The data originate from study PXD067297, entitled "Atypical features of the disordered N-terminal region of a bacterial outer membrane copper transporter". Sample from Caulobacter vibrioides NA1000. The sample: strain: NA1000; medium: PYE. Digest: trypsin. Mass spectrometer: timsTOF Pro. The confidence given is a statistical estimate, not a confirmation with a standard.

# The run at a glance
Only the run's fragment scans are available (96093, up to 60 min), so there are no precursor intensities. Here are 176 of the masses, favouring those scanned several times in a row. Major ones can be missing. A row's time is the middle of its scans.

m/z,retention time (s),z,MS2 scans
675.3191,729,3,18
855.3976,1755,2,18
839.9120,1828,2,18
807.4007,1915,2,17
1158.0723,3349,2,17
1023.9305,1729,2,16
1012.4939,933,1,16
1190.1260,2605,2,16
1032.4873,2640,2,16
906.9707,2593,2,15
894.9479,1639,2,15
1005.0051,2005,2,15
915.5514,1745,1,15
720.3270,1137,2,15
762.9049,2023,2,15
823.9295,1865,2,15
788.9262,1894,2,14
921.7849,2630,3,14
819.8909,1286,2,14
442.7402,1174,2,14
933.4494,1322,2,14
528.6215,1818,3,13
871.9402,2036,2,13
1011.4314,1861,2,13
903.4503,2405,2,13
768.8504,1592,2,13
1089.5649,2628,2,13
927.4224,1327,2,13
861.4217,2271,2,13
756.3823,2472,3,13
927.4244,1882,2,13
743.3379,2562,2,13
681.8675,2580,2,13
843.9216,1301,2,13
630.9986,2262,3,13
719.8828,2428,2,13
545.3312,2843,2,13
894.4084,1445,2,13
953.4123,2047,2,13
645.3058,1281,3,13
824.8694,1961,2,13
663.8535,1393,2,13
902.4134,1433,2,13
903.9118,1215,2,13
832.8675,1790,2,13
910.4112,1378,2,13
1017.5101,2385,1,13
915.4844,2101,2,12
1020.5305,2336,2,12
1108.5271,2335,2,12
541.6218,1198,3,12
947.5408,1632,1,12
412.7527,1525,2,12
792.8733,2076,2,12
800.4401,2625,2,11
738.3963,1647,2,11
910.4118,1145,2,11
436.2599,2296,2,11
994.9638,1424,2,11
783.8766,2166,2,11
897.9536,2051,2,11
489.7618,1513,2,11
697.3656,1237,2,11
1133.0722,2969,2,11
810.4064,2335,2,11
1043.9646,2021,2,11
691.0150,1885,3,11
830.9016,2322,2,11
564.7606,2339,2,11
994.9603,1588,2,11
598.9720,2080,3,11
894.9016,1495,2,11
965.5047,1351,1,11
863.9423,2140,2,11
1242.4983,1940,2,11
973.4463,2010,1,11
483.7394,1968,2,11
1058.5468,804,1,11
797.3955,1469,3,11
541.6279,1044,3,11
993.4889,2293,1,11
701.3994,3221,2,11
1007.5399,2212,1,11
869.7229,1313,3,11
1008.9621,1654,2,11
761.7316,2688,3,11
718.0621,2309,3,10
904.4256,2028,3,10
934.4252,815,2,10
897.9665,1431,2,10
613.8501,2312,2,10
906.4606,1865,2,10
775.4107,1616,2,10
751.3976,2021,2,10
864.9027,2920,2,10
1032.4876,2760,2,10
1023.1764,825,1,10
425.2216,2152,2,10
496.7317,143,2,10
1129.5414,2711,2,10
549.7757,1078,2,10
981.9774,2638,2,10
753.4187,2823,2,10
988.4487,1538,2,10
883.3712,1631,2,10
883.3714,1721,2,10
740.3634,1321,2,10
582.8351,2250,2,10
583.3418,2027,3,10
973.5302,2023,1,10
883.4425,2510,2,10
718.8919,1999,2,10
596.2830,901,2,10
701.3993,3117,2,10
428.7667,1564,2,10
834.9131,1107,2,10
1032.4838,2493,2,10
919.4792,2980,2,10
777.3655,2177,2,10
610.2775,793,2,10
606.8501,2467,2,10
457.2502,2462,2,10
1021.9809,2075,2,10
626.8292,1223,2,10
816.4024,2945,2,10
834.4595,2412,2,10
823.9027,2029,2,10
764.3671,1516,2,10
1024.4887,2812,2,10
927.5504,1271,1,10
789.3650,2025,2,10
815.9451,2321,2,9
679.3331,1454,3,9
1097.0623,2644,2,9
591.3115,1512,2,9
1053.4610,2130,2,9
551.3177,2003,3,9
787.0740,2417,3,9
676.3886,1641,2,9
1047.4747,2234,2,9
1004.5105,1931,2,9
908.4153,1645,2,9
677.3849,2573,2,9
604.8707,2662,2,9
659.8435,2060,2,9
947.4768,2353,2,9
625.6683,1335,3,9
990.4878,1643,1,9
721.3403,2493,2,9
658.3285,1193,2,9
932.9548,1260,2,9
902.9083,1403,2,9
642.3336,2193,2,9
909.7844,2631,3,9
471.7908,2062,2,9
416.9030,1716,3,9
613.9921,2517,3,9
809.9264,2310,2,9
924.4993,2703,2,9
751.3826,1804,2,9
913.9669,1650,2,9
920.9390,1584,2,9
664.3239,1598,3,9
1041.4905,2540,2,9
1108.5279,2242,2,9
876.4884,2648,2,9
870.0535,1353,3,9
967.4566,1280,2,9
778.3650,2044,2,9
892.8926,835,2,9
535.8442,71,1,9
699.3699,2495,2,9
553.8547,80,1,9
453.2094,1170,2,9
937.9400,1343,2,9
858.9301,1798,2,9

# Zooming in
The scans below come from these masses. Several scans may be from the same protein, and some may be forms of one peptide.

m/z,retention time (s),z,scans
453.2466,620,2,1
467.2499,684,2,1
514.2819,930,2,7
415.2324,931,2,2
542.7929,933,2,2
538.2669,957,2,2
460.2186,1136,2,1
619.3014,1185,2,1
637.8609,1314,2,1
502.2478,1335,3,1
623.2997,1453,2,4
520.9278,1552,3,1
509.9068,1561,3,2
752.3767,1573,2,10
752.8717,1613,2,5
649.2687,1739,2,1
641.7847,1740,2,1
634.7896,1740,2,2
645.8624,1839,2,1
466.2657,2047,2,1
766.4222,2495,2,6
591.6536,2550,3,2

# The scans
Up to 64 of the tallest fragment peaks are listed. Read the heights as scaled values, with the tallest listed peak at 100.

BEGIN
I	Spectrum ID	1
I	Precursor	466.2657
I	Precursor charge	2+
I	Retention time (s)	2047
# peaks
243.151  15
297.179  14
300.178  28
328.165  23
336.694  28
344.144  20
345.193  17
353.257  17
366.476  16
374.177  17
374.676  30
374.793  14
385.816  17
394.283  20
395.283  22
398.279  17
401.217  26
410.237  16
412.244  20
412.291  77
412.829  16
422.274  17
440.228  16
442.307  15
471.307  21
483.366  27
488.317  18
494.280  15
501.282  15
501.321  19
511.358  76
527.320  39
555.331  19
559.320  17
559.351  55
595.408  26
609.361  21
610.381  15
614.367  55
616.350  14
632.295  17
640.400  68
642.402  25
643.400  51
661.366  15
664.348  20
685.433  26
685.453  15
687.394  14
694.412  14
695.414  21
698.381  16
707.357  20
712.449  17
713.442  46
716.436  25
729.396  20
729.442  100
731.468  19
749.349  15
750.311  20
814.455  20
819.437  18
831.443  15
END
Fragment assignments: 501.28: b5 | 559.35: y5 | 614.37: b6 | 695.41: b7-18 | 713.44: b7 | 729.44: y7
Best match: AMGLKIVEA
Posterior probability: 98%
Protein: Large ribosomal subunit protein uL11 (rplK, B8H0P4)

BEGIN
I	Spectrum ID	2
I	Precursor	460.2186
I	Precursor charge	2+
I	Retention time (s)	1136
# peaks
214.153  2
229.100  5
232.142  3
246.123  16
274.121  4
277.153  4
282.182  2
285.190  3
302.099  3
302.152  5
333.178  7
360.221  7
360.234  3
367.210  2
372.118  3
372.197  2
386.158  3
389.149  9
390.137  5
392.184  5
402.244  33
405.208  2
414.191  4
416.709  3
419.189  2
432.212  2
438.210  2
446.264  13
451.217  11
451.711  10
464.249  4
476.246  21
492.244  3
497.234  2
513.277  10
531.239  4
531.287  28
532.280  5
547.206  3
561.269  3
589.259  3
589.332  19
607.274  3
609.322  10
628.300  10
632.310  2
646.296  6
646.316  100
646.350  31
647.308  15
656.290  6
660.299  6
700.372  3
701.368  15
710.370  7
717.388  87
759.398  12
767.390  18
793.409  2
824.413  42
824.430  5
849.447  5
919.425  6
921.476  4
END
Fragment assignments: 232.14: y2 | 246.12: a2 | 274.12: b2 | 302.10: internal-DEG | 389.15: b3 | 402.24: y4 | 451.22: parent-18^2+ | 451.71: parent-17^2+ | 513.28: y5-18 | 531.29: y5 | 628.30: y6-18 | 646.32: y6 | 759.40: y7 | 919.43: parent
Best match: C[Carbamidomethyl]LDEGLGR
Posterior probability: 99%
Protein: Acetyltransferase (CCNA_00407, A0A0H3C5T4)
Probably mixed in: AMAGLAETR (2+, m/z 460.24): 405.21: y3 | 476.25: y4 | 589.33: y5 | 646.35: y6 | 717.39: y7

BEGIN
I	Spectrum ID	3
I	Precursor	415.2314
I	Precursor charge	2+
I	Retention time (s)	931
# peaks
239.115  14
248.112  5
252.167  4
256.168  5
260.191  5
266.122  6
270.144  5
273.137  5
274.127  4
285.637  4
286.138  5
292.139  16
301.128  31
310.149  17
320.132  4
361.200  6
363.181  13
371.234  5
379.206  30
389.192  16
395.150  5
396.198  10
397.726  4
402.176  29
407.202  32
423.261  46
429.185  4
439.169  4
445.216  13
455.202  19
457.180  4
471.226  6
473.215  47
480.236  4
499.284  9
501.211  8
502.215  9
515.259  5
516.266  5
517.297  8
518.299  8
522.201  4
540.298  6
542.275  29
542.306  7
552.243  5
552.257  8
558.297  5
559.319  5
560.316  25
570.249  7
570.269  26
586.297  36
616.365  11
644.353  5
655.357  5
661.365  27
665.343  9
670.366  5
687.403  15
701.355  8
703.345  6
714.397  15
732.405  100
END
Fragment assignments: 270.14: b3 | 285.64: b5^2+ | 292.14: internal-ATH-18 | 310.15: internal-ATH | 379.21: a4 | 389.19: b4-18 | 402.18: internal-THY | 407.20: b4 | 423.26: y3 | 473.22: internal-ATHY | 515.26: internal-THYL | 542.28: a5 | 542.31: y4-18 | 552.26: b5-18 | 560.32: y4 | 570.27: b5 | 661.37: y5 | 665.34: b6-18 | 714.40: y6-18 | 732.41: y6
Best match: PATHYLK
Posterior probability: 98%
Protein: Large ribosomal subunit protein uL11 (rplK, B8H0P4)

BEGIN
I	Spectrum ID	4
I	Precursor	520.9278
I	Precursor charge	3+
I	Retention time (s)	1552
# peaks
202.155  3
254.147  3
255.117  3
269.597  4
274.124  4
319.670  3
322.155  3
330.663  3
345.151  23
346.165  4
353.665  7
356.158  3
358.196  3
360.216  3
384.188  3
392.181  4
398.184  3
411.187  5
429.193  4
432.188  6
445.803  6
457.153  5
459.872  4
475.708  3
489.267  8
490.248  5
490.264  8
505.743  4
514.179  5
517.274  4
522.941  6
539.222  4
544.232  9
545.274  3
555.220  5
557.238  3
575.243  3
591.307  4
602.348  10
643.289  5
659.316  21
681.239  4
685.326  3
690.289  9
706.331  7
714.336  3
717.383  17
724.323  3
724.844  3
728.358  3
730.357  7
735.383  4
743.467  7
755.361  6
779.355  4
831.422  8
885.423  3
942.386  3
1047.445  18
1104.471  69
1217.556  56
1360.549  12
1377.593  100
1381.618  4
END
Fragment assignments: 432.19: b3 | 489.27: y5 | 545.27: b4 | 602.35: y6 | 659.32: b5 | 717.38: y7 | 730.36: b6 | 831.42: y8 | 885.42: y9-17 | 942.39: b8-17
Best match: MK[Carbamidomethyl]DLNANDLEAAAK
Posterior probability: 45%
Runners-up: [Carbamidomethyl]-MKDLNANDLEAAAK, 15%; [Carbamidomethyl]-MKDLNANDIEAAAK, 15%; something else, 25%
Protein: Large ribosomal subunit protein uL11 (rplK, B8H0P4), if the peptide is right

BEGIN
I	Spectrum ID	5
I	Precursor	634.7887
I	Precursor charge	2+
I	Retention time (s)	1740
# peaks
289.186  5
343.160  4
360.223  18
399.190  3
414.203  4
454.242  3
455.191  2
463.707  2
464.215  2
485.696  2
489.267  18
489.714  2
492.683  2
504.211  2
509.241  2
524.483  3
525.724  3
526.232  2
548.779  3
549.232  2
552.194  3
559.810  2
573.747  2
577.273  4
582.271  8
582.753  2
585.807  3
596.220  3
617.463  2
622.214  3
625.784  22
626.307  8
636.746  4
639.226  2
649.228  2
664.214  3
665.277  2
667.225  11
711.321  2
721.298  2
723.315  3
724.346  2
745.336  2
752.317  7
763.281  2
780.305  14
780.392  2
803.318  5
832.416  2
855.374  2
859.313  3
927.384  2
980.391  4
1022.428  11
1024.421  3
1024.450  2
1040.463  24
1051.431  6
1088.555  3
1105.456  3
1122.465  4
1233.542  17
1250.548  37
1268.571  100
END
Fragment assignments: 289.19: y3 | 343.16: b3 | 360.22: y4 | 414.20: b4 | 455.19: y9-17^2+ | 463.71: y9^2+ | 489.27: y5 | 577.27: y11^2+ | 625.78: parent-18^2+ | 639.23: a6 | 667.23: b6 | 723.32: y7-18 | 752.32: a7 | 763.28: b7-17 | 780.31: b7 | 855.37: y8 | 980.39: b9 | 1022.43: y10-18 | 1040.46: y10 | 1051.43: b10 | 1105.46: b11-17 | 1122.47: b11 | 1268.57: parent
Best match: DLNANDLEAAAK, carrying an aluminium ion in place of three protons (+23.958 Da) at an undetermined site
Posterior probability: 45%
Runners-up: DLNANDIEAAAK and an aluminium ion in place of three protons (+23.958 Da), position not fixed by the fragments, 45%
The sequence fits with Ile and with Leu.
Protein: Large ribosomal subunit protein uL11 (rplK, B8H0P4)

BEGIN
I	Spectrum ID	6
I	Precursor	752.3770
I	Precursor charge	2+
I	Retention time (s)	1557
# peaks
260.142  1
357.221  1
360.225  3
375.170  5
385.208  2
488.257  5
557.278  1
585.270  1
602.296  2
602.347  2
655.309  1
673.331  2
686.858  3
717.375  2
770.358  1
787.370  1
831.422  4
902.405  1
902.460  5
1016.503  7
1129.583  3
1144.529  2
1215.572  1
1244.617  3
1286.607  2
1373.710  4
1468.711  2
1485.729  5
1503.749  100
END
Fragment assignments: 260.14: b2 | 360.23: y4 | 375.17: b3 | 385.21: internal-LEAA | 488.26: b4 | 585.27: b5-17 | 602.30: b5 | 602.35: y6 | 673.33: b6 | 686.86: y13^2+ | 717.38: y7 | 770.36: b7-17 | 787.37: b7 | 831.42: y8 | 902.41: b8 | 902.46: y9 | 1016.50: y10 | 1129.58: y11 | 1144.53: b10 | 1215.57: b11 | 1244.62: y12 | 1286.61: b12 | 1503.75: parent
Best match: MKDLNANDLEAAAK
Posterior probability: 50%
Runners-up: MKDLNANDIEAAAK, 50%
The sequence fits with Ile and with Leu.
Protein: Large ribosomal subunit protein uL11 (rplK, B8H0P4)

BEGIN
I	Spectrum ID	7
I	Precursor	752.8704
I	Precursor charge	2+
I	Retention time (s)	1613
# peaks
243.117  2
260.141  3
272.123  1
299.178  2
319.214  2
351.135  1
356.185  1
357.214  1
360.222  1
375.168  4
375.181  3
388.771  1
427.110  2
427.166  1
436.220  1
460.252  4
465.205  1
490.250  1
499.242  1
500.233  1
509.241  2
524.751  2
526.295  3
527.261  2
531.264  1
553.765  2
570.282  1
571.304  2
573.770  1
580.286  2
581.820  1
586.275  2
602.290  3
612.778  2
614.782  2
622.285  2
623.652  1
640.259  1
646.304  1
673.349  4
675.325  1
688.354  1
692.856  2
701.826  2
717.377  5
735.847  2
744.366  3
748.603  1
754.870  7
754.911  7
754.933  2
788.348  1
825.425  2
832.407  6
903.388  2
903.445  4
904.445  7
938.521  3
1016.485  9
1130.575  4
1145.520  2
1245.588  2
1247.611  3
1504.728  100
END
Fragment assignments: 243.12: b2-17 | 260.14: b2 | 272.12: internal-EAA | 357.21: internal-KDL | 360.22: y4 | 375.17: b3 | 500.23: b9-17^2+ | 509.24: y10^2+ | 602.29: b5 | 614.78: y12-17^2+ | 717.38: y7 | 744.37: parent-17^2+ | 788.35: b7 | 832.41: y8 | 903.39: b8 | 903.45: y9 | 1016.49: b9 | 1130.58: y11 | 1145.52: b10 | 1245.59: y12 | 1504.73: parent
Best match: MKDLNAN[Deamidated]DLEAAAK
Posterior probability: 50%
Runners-up: MKDLNAN[Deamidated]DIEAAAK, 50%
The sequence fits with Ile and with Leu.
Protein: Large ribosomal subunit protein uL11 (rplK, B8H0P4)

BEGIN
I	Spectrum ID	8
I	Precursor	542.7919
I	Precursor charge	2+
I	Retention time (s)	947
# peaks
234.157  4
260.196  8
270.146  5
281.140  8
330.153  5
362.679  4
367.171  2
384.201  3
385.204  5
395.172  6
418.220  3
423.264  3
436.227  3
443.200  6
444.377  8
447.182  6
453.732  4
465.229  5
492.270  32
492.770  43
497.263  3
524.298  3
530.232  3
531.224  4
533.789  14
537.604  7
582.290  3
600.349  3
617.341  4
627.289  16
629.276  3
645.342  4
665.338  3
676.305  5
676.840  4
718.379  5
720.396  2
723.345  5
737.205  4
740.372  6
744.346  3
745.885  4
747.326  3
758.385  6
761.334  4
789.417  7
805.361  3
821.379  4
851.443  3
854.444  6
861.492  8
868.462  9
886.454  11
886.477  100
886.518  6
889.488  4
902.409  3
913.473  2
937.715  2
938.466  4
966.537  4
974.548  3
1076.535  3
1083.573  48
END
Fragment assignments: 260.20: y2 | 270.15: internal-PAT | 367.17: internal-ATH[Carbamidomethyl] | 423.26: y3 | 492.27: y8^2+ | 530.23: internal-ATH[Carbamidomethyl]Y | 533.79: parent-18^2+ | 617.34: y4 | 627.29: internal-PATH[Carbamidomethyl]Y | 718.38: y5 | 740.37: internal-PATH[Carbamidomethyl]YL | 789.42: y6 | 868.46: y7-18 | 886.48: y7 | 938.47: b8
Best match: TPPATH[Carbamidomethyl]YLK
Posterior probability: 90%
Protein: Large ribosomal subunit protein uL11 (rplK, B8H0P4)

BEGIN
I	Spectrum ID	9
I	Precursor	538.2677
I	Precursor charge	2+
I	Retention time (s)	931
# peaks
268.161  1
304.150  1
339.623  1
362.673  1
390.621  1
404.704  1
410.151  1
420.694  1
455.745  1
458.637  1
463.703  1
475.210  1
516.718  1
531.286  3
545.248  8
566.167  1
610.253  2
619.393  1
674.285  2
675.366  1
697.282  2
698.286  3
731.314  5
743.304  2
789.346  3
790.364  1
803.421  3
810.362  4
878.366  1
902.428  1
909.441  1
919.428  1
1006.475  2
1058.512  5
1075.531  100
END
Fragment assignments: 531.29: y5 | 545.25: b4 | 674.29: b5 | 731.31: b6 | 919.43: y8 | 1075.53: parent
Best match: RC[Carbamidomethyl]LDEGLGR
Posterior probability: 90%
Protein: Acetyltransferase (CCNA_00407, A0A0H3C5T4)

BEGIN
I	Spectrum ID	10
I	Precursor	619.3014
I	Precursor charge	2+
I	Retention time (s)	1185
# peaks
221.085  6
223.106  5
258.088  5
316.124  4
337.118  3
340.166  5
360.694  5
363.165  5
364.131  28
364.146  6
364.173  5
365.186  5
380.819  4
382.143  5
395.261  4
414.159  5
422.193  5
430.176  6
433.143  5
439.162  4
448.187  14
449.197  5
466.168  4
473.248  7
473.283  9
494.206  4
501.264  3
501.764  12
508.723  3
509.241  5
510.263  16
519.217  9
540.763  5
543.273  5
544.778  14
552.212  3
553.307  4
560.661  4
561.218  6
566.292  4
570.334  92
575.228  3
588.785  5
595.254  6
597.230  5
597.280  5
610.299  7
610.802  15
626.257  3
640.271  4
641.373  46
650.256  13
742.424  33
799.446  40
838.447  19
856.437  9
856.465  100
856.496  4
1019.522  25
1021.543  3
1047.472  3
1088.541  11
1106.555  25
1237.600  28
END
Fragment assignments: 364.13: b3-18 | 382.14: b3 | 439.16: b4 | 473.28: y4 | 501.26: y10-18^2+ | 510.26: y10^2+ | 544.78: y11-18^2+ | 553.31: y5-17 | 570.33: y5 | 597.23: b6 | 610.30: parent-18^2+ | 641.37: y6 | 650.26: b7-18 | 742.42: y7 | 799.45: y8 | 838.45: y9-18 | 856.47: y9 | 1019.52: y10 | 1088.54: y11-18 | 1106.56: y11 | 1237.60: parent
Best match: MSYGGTAPAQVR
Posterior probability: 99%
Protein: Argininosuccinate lyase (argH, Q9A683)

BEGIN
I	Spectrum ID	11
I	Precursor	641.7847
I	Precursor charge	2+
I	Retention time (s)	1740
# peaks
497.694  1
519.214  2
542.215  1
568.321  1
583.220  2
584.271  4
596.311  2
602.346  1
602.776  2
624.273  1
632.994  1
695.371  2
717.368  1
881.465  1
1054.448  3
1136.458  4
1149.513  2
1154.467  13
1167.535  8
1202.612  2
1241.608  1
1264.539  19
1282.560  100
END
Fragment assignments: 519.21: y10-17^2+ | 584.27: y11^2+ | 602.35: y6 | 1054.45: y10 | 1136.46: b11 | 1149.51: y11-18 | 1167.54: y11 | 1282.56: parent
Best match: DLNANDLEAAAK with a calcium ion in place of two protons (+37.947 Da) (unlocalised)
Posterior probability: 20%
Runners-up: DLNANDIEAAAK plus a calcium ion in place of two protons (+37.947 Da), site not determined, 20%; something else, 60%
The sequence fits with Ile and with Leu.
Protein: Large ribosomal subunit protein uL11 (rplK, B8H0P4), if the peptide is right

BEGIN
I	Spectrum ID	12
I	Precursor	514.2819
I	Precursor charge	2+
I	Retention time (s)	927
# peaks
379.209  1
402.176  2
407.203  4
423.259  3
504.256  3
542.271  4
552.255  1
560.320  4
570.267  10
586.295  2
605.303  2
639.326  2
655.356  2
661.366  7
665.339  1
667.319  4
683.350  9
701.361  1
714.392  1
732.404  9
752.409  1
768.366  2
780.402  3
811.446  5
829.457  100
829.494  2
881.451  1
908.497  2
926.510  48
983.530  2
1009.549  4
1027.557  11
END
Against scan 8, the neutral mass is about 57.02 Da lighter. Shared peaks include that scan's y3. Shifted by that mass: scan 8's b8 to 881.45, y4 to 560.32, y5 to 661.37, y6 to 732.40, y7 to 829.46.
Fragment assignments: 402.18: internal-THY | 407.20: internal-PATH | 423.26: y3 | 504.26: internal-PPATH | 560.32: y4 | 570.27: internal-PATHY | 605.30: b6 | 661.37: y5 | 667.32: internal-PPATHY | 683.35: internal-PATHYL | 714.39: y6-18 | 732.40: y6 | 768.37: b7 | 811.45: y7-18 | 829.46: y7 | 881.45: b8 | 908.50: y8-18 | 926.51: y8 | 1027.56: parent
Best match: TPPATHYLK
Posterior probability: 99%
Protein: Large ribosomal subunit protein uL11 (rplK, B8H0P4)

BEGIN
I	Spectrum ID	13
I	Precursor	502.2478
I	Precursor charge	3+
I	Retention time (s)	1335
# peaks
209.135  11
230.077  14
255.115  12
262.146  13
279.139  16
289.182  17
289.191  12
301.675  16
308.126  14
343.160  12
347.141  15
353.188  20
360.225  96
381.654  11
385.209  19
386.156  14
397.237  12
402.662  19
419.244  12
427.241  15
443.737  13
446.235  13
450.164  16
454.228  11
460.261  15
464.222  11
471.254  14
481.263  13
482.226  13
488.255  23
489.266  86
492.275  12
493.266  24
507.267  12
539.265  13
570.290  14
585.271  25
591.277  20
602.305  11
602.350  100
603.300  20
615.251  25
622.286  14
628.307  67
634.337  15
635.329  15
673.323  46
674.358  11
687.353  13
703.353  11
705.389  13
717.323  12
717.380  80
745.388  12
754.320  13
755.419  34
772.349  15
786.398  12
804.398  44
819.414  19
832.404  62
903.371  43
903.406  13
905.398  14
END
Fragment assignments: 289.19: y3 | 301.68: y6^2+ | 343.16: internal-DLN | 360.23: y4 | 385.21: internal-LEAA | 460.26: a4 | 471.25: y5-18 | 488.26: b4 | 489.27: y5 | 585.27: b5-17 | 602.31: b5 | 602.35: y6 | 673.32: b6 | 687.35: y13^2+ | 717.38: y7 | 832.40: y8 | 903.37: b8
Best match: MKDLNAN[Deamidated]DLEAAAK
Posterior probability: 50%
Runners-up: MKDLNAN[Deamidated]DIEAAAK, 50%
The sequence fits with Ile and with Leu.
Protein: Large ribosomal subunit protein uL11 (rplK, B8H0P4)

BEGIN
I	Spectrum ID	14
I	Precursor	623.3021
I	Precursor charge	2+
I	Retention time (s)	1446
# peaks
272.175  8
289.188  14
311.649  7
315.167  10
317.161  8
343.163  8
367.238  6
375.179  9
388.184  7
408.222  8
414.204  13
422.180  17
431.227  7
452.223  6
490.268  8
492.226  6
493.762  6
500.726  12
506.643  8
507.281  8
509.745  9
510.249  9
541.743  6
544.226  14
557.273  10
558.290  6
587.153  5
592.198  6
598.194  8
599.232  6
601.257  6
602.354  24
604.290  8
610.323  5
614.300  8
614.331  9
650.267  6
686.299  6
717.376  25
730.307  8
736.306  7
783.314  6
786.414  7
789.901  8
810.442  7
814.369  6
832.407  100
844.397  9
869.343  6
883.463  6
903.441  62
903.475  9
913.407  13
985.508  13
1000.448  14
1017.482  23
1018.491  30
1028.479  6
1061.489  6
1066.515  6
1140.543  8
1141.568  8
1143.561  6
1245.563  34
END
Fragment assignments: 289.19: y3 | 315.17: a3 | 343.16: b3 | 414.20: b4 | 452.22: y9^2+ | 500.73: y10-17^2+ | 557.27: y11-17^2+ | 602.35: y6 | 614.30: parent-18^2+ | 717.38: y7 | 832.41: y8 | 869.34: b8-17 | 903.44: y9 | 1000.45: y10-17 | 1017.48: y10
Best match: DLNAN[Deamidated]DLEAAAK
Posterior probability: 50%
Runners-up: DLNAN[Deamidated]DIEAAAK, 50%
The sequence fits with Ile and with Leu.
Protein: Large ribosomal subunit protein uL11 (rplK, B8H0P4)

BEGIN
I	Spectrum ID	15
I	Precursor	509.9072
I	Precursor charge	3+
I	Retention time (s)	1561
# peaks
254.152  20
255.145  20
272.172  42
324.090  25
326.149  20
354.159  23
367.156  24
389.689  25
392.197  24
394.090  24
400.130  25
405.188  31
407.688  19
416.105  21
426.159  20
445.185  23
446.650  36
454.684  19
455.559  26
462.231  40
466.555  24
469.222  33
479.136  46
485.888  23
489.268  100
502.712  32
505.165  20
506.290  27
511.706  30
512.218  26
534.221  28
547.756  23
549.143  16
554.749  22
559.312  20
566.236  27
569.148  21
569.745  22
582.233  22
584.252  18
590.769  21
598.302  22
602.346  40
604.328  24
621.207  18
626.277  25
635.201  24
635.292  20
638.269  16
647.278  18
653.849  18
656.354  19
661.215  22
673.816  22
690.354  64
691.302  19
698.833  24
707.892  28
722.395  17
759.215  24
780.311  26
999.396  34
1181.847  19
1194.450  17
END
Fragment assignments: 454.68: b8-18^2+ | 489.27: y5 | 511.71: b9-17^2+ | 512.22: b4 | 602.35: y6 | 626.28: y12-17^2+ | 647.28: b12-17^2+ | 691.30: b13^2+ | 698.83: y13^2+
Best match: MKDLNANDLEAAAK with an aluminium ion in place of three protons (+23.958 Da); the site is not settled
Posterior probability: 20%
Runners-up: MKDLNANDIEAAAK with an aluminium ion in place of three protons (+23.958 Da); the site is not settled, 20%; something else, 60%
The sequence fits with Ile and with Leu.
Protein: Large ribosomal subunit protein uL11 (rplK, B8H0P4), if the peptide is right

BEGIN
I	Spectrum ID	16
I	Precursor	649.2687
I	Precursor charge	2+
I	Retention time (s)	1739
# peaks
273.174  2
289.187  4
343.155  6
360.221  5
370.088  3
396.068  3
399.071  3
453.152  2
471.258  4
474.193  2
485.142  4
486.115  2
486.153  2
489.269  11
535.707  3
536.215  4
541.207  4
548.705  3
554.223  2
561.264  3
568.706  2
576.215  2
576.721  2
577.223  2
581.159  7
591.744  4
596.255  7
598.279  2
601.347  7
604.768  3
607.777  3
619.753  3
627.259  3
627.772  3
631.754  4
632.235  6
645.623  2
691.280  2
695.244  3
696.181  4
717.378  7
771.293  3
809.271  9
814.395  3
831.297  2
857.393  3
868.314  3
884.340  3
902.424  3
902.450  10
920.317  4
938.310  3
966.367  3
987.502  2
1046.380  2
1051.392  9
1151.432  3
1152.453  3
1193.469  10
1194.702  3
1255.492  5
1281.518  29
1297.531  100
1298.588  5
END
Fragment assignments: 289.19: y3 | 360.22: y4 | 396.07: b3 | 471.26: y5-18 | 489.27: y5 | 581.16: b5 | 696.18: b6 | 717.38: y7 | 809.27: b7 | 814.40: y8-17 | 902.45: y9 | 938.31: b8 | 1151.43: b11 | 1297.53: parent
Best match: DLNANDLEAAAK and an iron(III) ion in place of three protons (+52.911 Da), position not fixed by the fragments
Posterior probability: 45%
Runners-up: DLNANDIEAAAK and an iron(III) ion in place of three protons (+52.911 Da), position not fixed by the fragments, 45%
The sequence fits with Ile and with Leu.
Protein: Large ribosomal subunit protein uL11 (rplK, B8H0P4)

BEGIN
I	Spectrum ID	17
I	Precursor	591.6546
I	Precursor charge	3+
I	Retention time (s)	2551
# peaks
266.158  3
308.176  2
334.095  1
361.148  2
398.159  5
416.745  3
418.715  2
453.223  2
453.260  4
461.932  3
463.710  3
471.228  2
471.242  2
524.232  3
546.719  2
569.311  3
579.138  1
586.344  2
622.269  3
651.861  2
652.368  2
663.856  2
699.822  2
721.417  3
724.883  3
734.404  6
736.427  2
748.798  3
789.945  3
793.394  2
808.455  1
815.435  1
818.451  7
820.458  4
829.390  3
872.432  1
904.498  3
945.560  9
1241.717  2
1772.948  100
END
Fragment assignments: 308.18: b3 | 416.75: y7^2+ | 453.22: b4-18 | 471.23: b4 | 471.24: b8^2+ | 569.31: y5-17 | 586.34: y5 | 651.86: y11^2+ | 652.37: y11^2+ 13C | 663.86: b11-17^2+ | 724.88: y12-17^2+ | 789.95: y13^2+ | 818.45: y14^2+ | 945.56: y8 | 1772.95: parent
Best match: HGIYLEDLFVRPSAR
Posterior probability: 99%
Protein: Acetyltransferase (CCNA_00407, A0A0H3C5T4)

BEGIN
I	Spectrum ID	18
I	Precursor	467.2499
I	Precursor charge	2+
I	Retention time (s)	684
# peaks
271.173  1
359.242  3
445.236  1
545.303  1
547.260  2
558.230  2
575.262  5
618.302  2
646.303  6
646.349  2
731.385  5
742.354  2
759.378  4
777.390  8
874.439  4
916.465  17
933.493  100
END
Fragment assignments: 271.17: y2-17 | 359.24: y3 | 545.30: y5 | 558.23: b5-17 | 575.26: b5 | 618.30: a6 | 646.30: b6 | 646.35: y6 | 731.39: a7 | 742.35: b7-17 | 759.38: b7 | 777.39: y7 | 933.49: parent
Best match: RMTGEALR
Posterior probability: 99%
Protein: Acetyltransferase (CCNA_00407, A0A0H3C5T4)

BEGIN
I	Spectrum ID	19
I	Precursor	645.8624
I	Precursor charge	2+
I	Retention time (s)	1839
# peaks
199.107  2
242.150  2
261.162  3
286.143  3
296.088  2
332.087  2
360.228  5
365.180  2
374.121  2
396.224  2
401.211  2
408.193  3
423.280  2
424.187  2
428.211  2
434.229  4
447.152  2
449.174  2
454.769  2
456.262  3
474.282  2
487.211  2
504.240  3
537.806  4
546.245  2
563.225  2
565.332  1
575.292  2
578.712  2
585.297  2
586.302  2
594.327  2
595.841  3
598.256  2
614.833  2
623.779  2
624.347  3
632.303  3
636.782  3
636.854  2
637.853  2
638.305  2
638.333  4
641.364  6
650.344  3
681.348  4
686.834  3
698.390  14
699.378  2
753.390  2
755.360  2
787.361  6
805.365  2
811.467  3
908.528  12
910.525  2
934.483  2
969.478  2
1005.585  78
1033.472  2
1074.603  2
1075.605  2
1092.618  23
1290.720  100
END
Fragment assignments: 199.11: b2 | 242.15: internal-ALG | 286.14: b3 | 365.18: b4-18 | 454.77: y9^2+ | 456.26: y4-17 | 537.81: y11-18^2+ | 624.35: y6-17 | 636.85: parent-18^2+ | 641.36: y6 | 650.34: b7 | 698.39: y7 | 811.47: y8 | 908.53: y9 | 1005.59: y10 | 1074.60: y11-18 | 1075.61: y11-17 | 1092.62: y11 | 1290.72: parent
Best match: TPSPPIGPALGQR
Posterior probability: 99%
Protein: Large ribosomal subunit protein uL11 (rplK, B8H0P4)

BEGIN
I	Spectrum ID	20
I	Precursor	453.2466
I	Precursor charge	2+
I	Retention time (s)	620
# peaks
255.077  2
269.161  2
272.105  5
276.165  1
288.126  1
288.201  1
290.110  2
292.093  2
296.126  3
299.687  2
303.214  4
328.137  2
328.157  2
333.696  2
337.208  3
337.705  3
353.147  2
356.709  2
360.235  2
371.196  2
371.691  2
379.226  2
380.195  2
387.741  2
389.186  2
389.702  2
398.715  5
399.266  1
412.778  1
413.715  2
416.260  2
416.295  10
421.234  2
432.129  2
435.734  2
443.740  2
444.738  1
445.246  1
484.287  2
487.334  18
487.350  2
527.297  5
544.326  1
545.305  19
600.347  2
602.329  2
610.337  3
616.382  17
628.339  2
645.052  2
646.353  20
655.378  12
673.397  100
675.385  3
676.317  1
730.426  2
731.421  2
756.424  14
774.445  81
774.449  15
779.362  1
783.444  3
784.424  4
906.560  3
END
Fragment assignments: 272.11: b3-18 | 299.69: y5-18^2+ | 303.21: y2 | 337.21: y6^2+ | 380.20: b7^2+ | 399.27: y3-17 | 416.30: y3 | 444.74: parent-17^2+ | 487.33: y4 | 616.38: y5 | 655.38: y6-18 | 673.40: y6 | 756.42: y7-18 | 774.45: y7
Best match: MTGEALRK
Posterior probability: 99%
Protein: Acetyltransferase (CCNA_00407, A0A0H3C5T4)

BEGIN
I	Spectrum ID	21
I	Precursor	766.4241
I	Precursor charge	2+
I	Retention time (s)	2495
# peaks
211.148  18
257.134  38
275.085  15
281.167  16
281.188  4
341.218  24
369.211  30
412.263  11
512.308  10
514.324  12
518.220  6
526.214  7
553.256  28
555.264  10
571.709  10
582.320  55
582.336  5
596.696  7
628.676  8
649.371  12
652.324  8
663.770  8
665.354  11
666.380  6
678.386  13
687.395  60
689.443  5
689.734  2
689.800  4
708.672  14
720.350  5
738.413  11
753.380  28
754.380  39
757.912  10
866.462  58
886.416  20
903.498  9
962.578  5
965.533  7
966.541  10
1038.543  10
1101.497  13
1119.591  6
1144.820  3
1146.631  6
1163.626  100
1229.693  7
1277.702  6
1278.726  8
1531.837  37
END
Fragment assignments: 341.22: a4 | 369.21: b4 | 512.31: internal-PTVIT | 553.26: y4 | 582.32: y10^2+ | 652.32: y5 | 666.38: b7 | 678.39: y12-18^2+ | 687.40: y12^2+ | 753.38: y6 | 757.91: parent-17^2+ | 866.46: y7 | 965.53: y8 | 1163.63: y10 | 1531.84: parent
Best match: GTPLPTVITVYQDK
Posterior probability: 99%
Protein: Large ribosomal subunit protein uL11 (rplK, B8H0P4)

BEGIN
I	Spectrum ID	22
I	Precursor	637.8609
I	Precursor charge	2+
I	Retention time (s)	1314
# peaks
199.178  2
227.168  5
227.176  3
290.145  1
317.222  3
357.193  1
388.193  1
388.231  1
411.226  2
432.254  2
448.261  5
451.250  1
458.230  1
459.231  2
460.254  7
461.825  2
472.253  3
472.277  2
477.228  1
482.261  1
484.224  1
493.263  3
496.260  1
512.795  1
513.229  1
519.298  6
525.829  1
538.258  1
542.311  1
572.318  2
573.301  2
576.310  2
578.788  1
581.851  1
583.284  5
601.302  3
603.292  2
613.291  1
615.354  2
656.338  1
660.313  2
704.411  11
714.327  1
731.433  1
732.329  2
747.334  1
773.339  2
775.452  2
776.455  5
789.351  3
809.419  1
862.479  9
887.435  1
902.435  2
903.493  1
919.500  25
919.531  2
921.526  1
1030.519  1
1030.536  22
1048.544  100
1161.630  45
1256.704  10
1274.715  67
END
Fragment assignments: 199.18: a2 | 227.18: b2 | 317.22: y3 | 388.23: y7^2+ | 448.26: y4 | 451.25: y9-18^2+ | 460.25: y9^2+ | 482.26: b5-18 | 519.30: y5 | 572.32: y11-18^2+ | 704.41: y6 | 775.45: y7 | 862.48: y8 | 919.50: y9 | 1030.54: y10-18 | 1048.54: y10 | 1161.63: y11 | 1274.72: parent
Best match: IIEGSAK[Carbamidomethyl]AMGLK
Posterior probability: 75%
Runners-up: something else, 25%
Protein: Large ribosomal subunit protein uL11 (rplK, B8H0P4), if the peptide is right

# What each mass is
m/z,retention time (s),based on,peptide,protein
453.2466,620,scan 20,MTGEALRK,Acetyltransferase (A0A0H3C5T4)
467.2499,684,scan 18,RMTGEALR,Acetyltransferase (A0A0H3C5T4)
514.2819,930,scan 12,TPPATHYLK,rplK
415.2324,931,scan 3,PATHYLK,rplK
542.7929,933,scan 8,TPPATH[Carbamidomethyl]YLK,rplK
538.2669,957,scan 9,RC[Carbamidomethyl]LDEGLGR,Acetyltransferase (A0A0H3C5T4)
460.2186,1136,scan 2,C[Carbamidomethyl]LDEGLGR,Acetyltransferase (A0A0H3C5T4)
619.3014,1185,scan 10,MSYGGTAPAQVR,argH
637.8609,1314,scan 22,IIEGSAK[Carbamidomethyl]AMGLK (uncertain),"rplK, if the peptide is right"
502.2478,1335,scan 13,MKDLNAN[Deamidated]DLEAAAK (I or L uncertain),rplK
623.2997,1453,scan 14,DLNAN[Deamidated]DLEAAAK (I or L uncertain),rplK
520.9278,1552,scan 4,MK[Carbamidomethyl]DLNANDLEAAAK (only a guess),"rplK, if the peptide is right"
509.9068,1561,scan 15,MKDLNANDLEAAAK + an aluminium ion in place of three protons (+23.958 Da) (site open) (only a guess),"rplK, if the peptide is right"
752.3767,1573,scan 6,MKDLNANDLEAAAK (I or L uncertain),rplK
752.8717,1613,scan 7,MKDLNAN[Deamidated]DLEAAAK (I or L uncertain),rplK
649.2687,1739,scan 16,"DLNANDLEAAAK, carrying an iron(III) ion in place of three protons (+52.911 Da) at an undetermined site (I or L uncertain)",rplK
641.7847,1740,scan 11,"DLNANDLEAAAK plus a calcium ion in place of two protons (+37.947 Da), site not determined (only a guess)","rplK, if the peptide is right"
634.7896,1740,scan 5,"DLNANDLEAAAK plus an aluminium ion in place of three protons (+23.958 Da), site not determined (I or L uncertain)",rplK
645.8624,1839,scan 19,TPSPPIGPALGQR,rplK
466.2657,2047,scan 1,AMGLKIVEA,rplK
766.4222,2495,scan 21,GTPLPTVITVYQDK,rplK
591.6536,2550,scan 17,HGIYLEDLFVRPSAR,Acetyltransferase (A0A0H3C5T4)

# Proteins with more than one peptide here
- Scans 1, 3, 5, 6, 7, 8, 12, 13, 14, 16, 19 and 21: 7 peptides of Large ribosomal subunit protein uL11 (rplK, B8H0P4). These scans cover residues 19-31, 52-65, 73-81, 114-127 and 135-143 of its 143 residues. Scans 4, 11, 15 and 22 may belong here too.
- Scans 2, 9, 17, 18 and 20: 5 peptides of Acetyltransferase (CCNA_00407, A0A0H3C5T4). These scans cover residues 79-93, 108-116 and 147-155 of its 159 residues.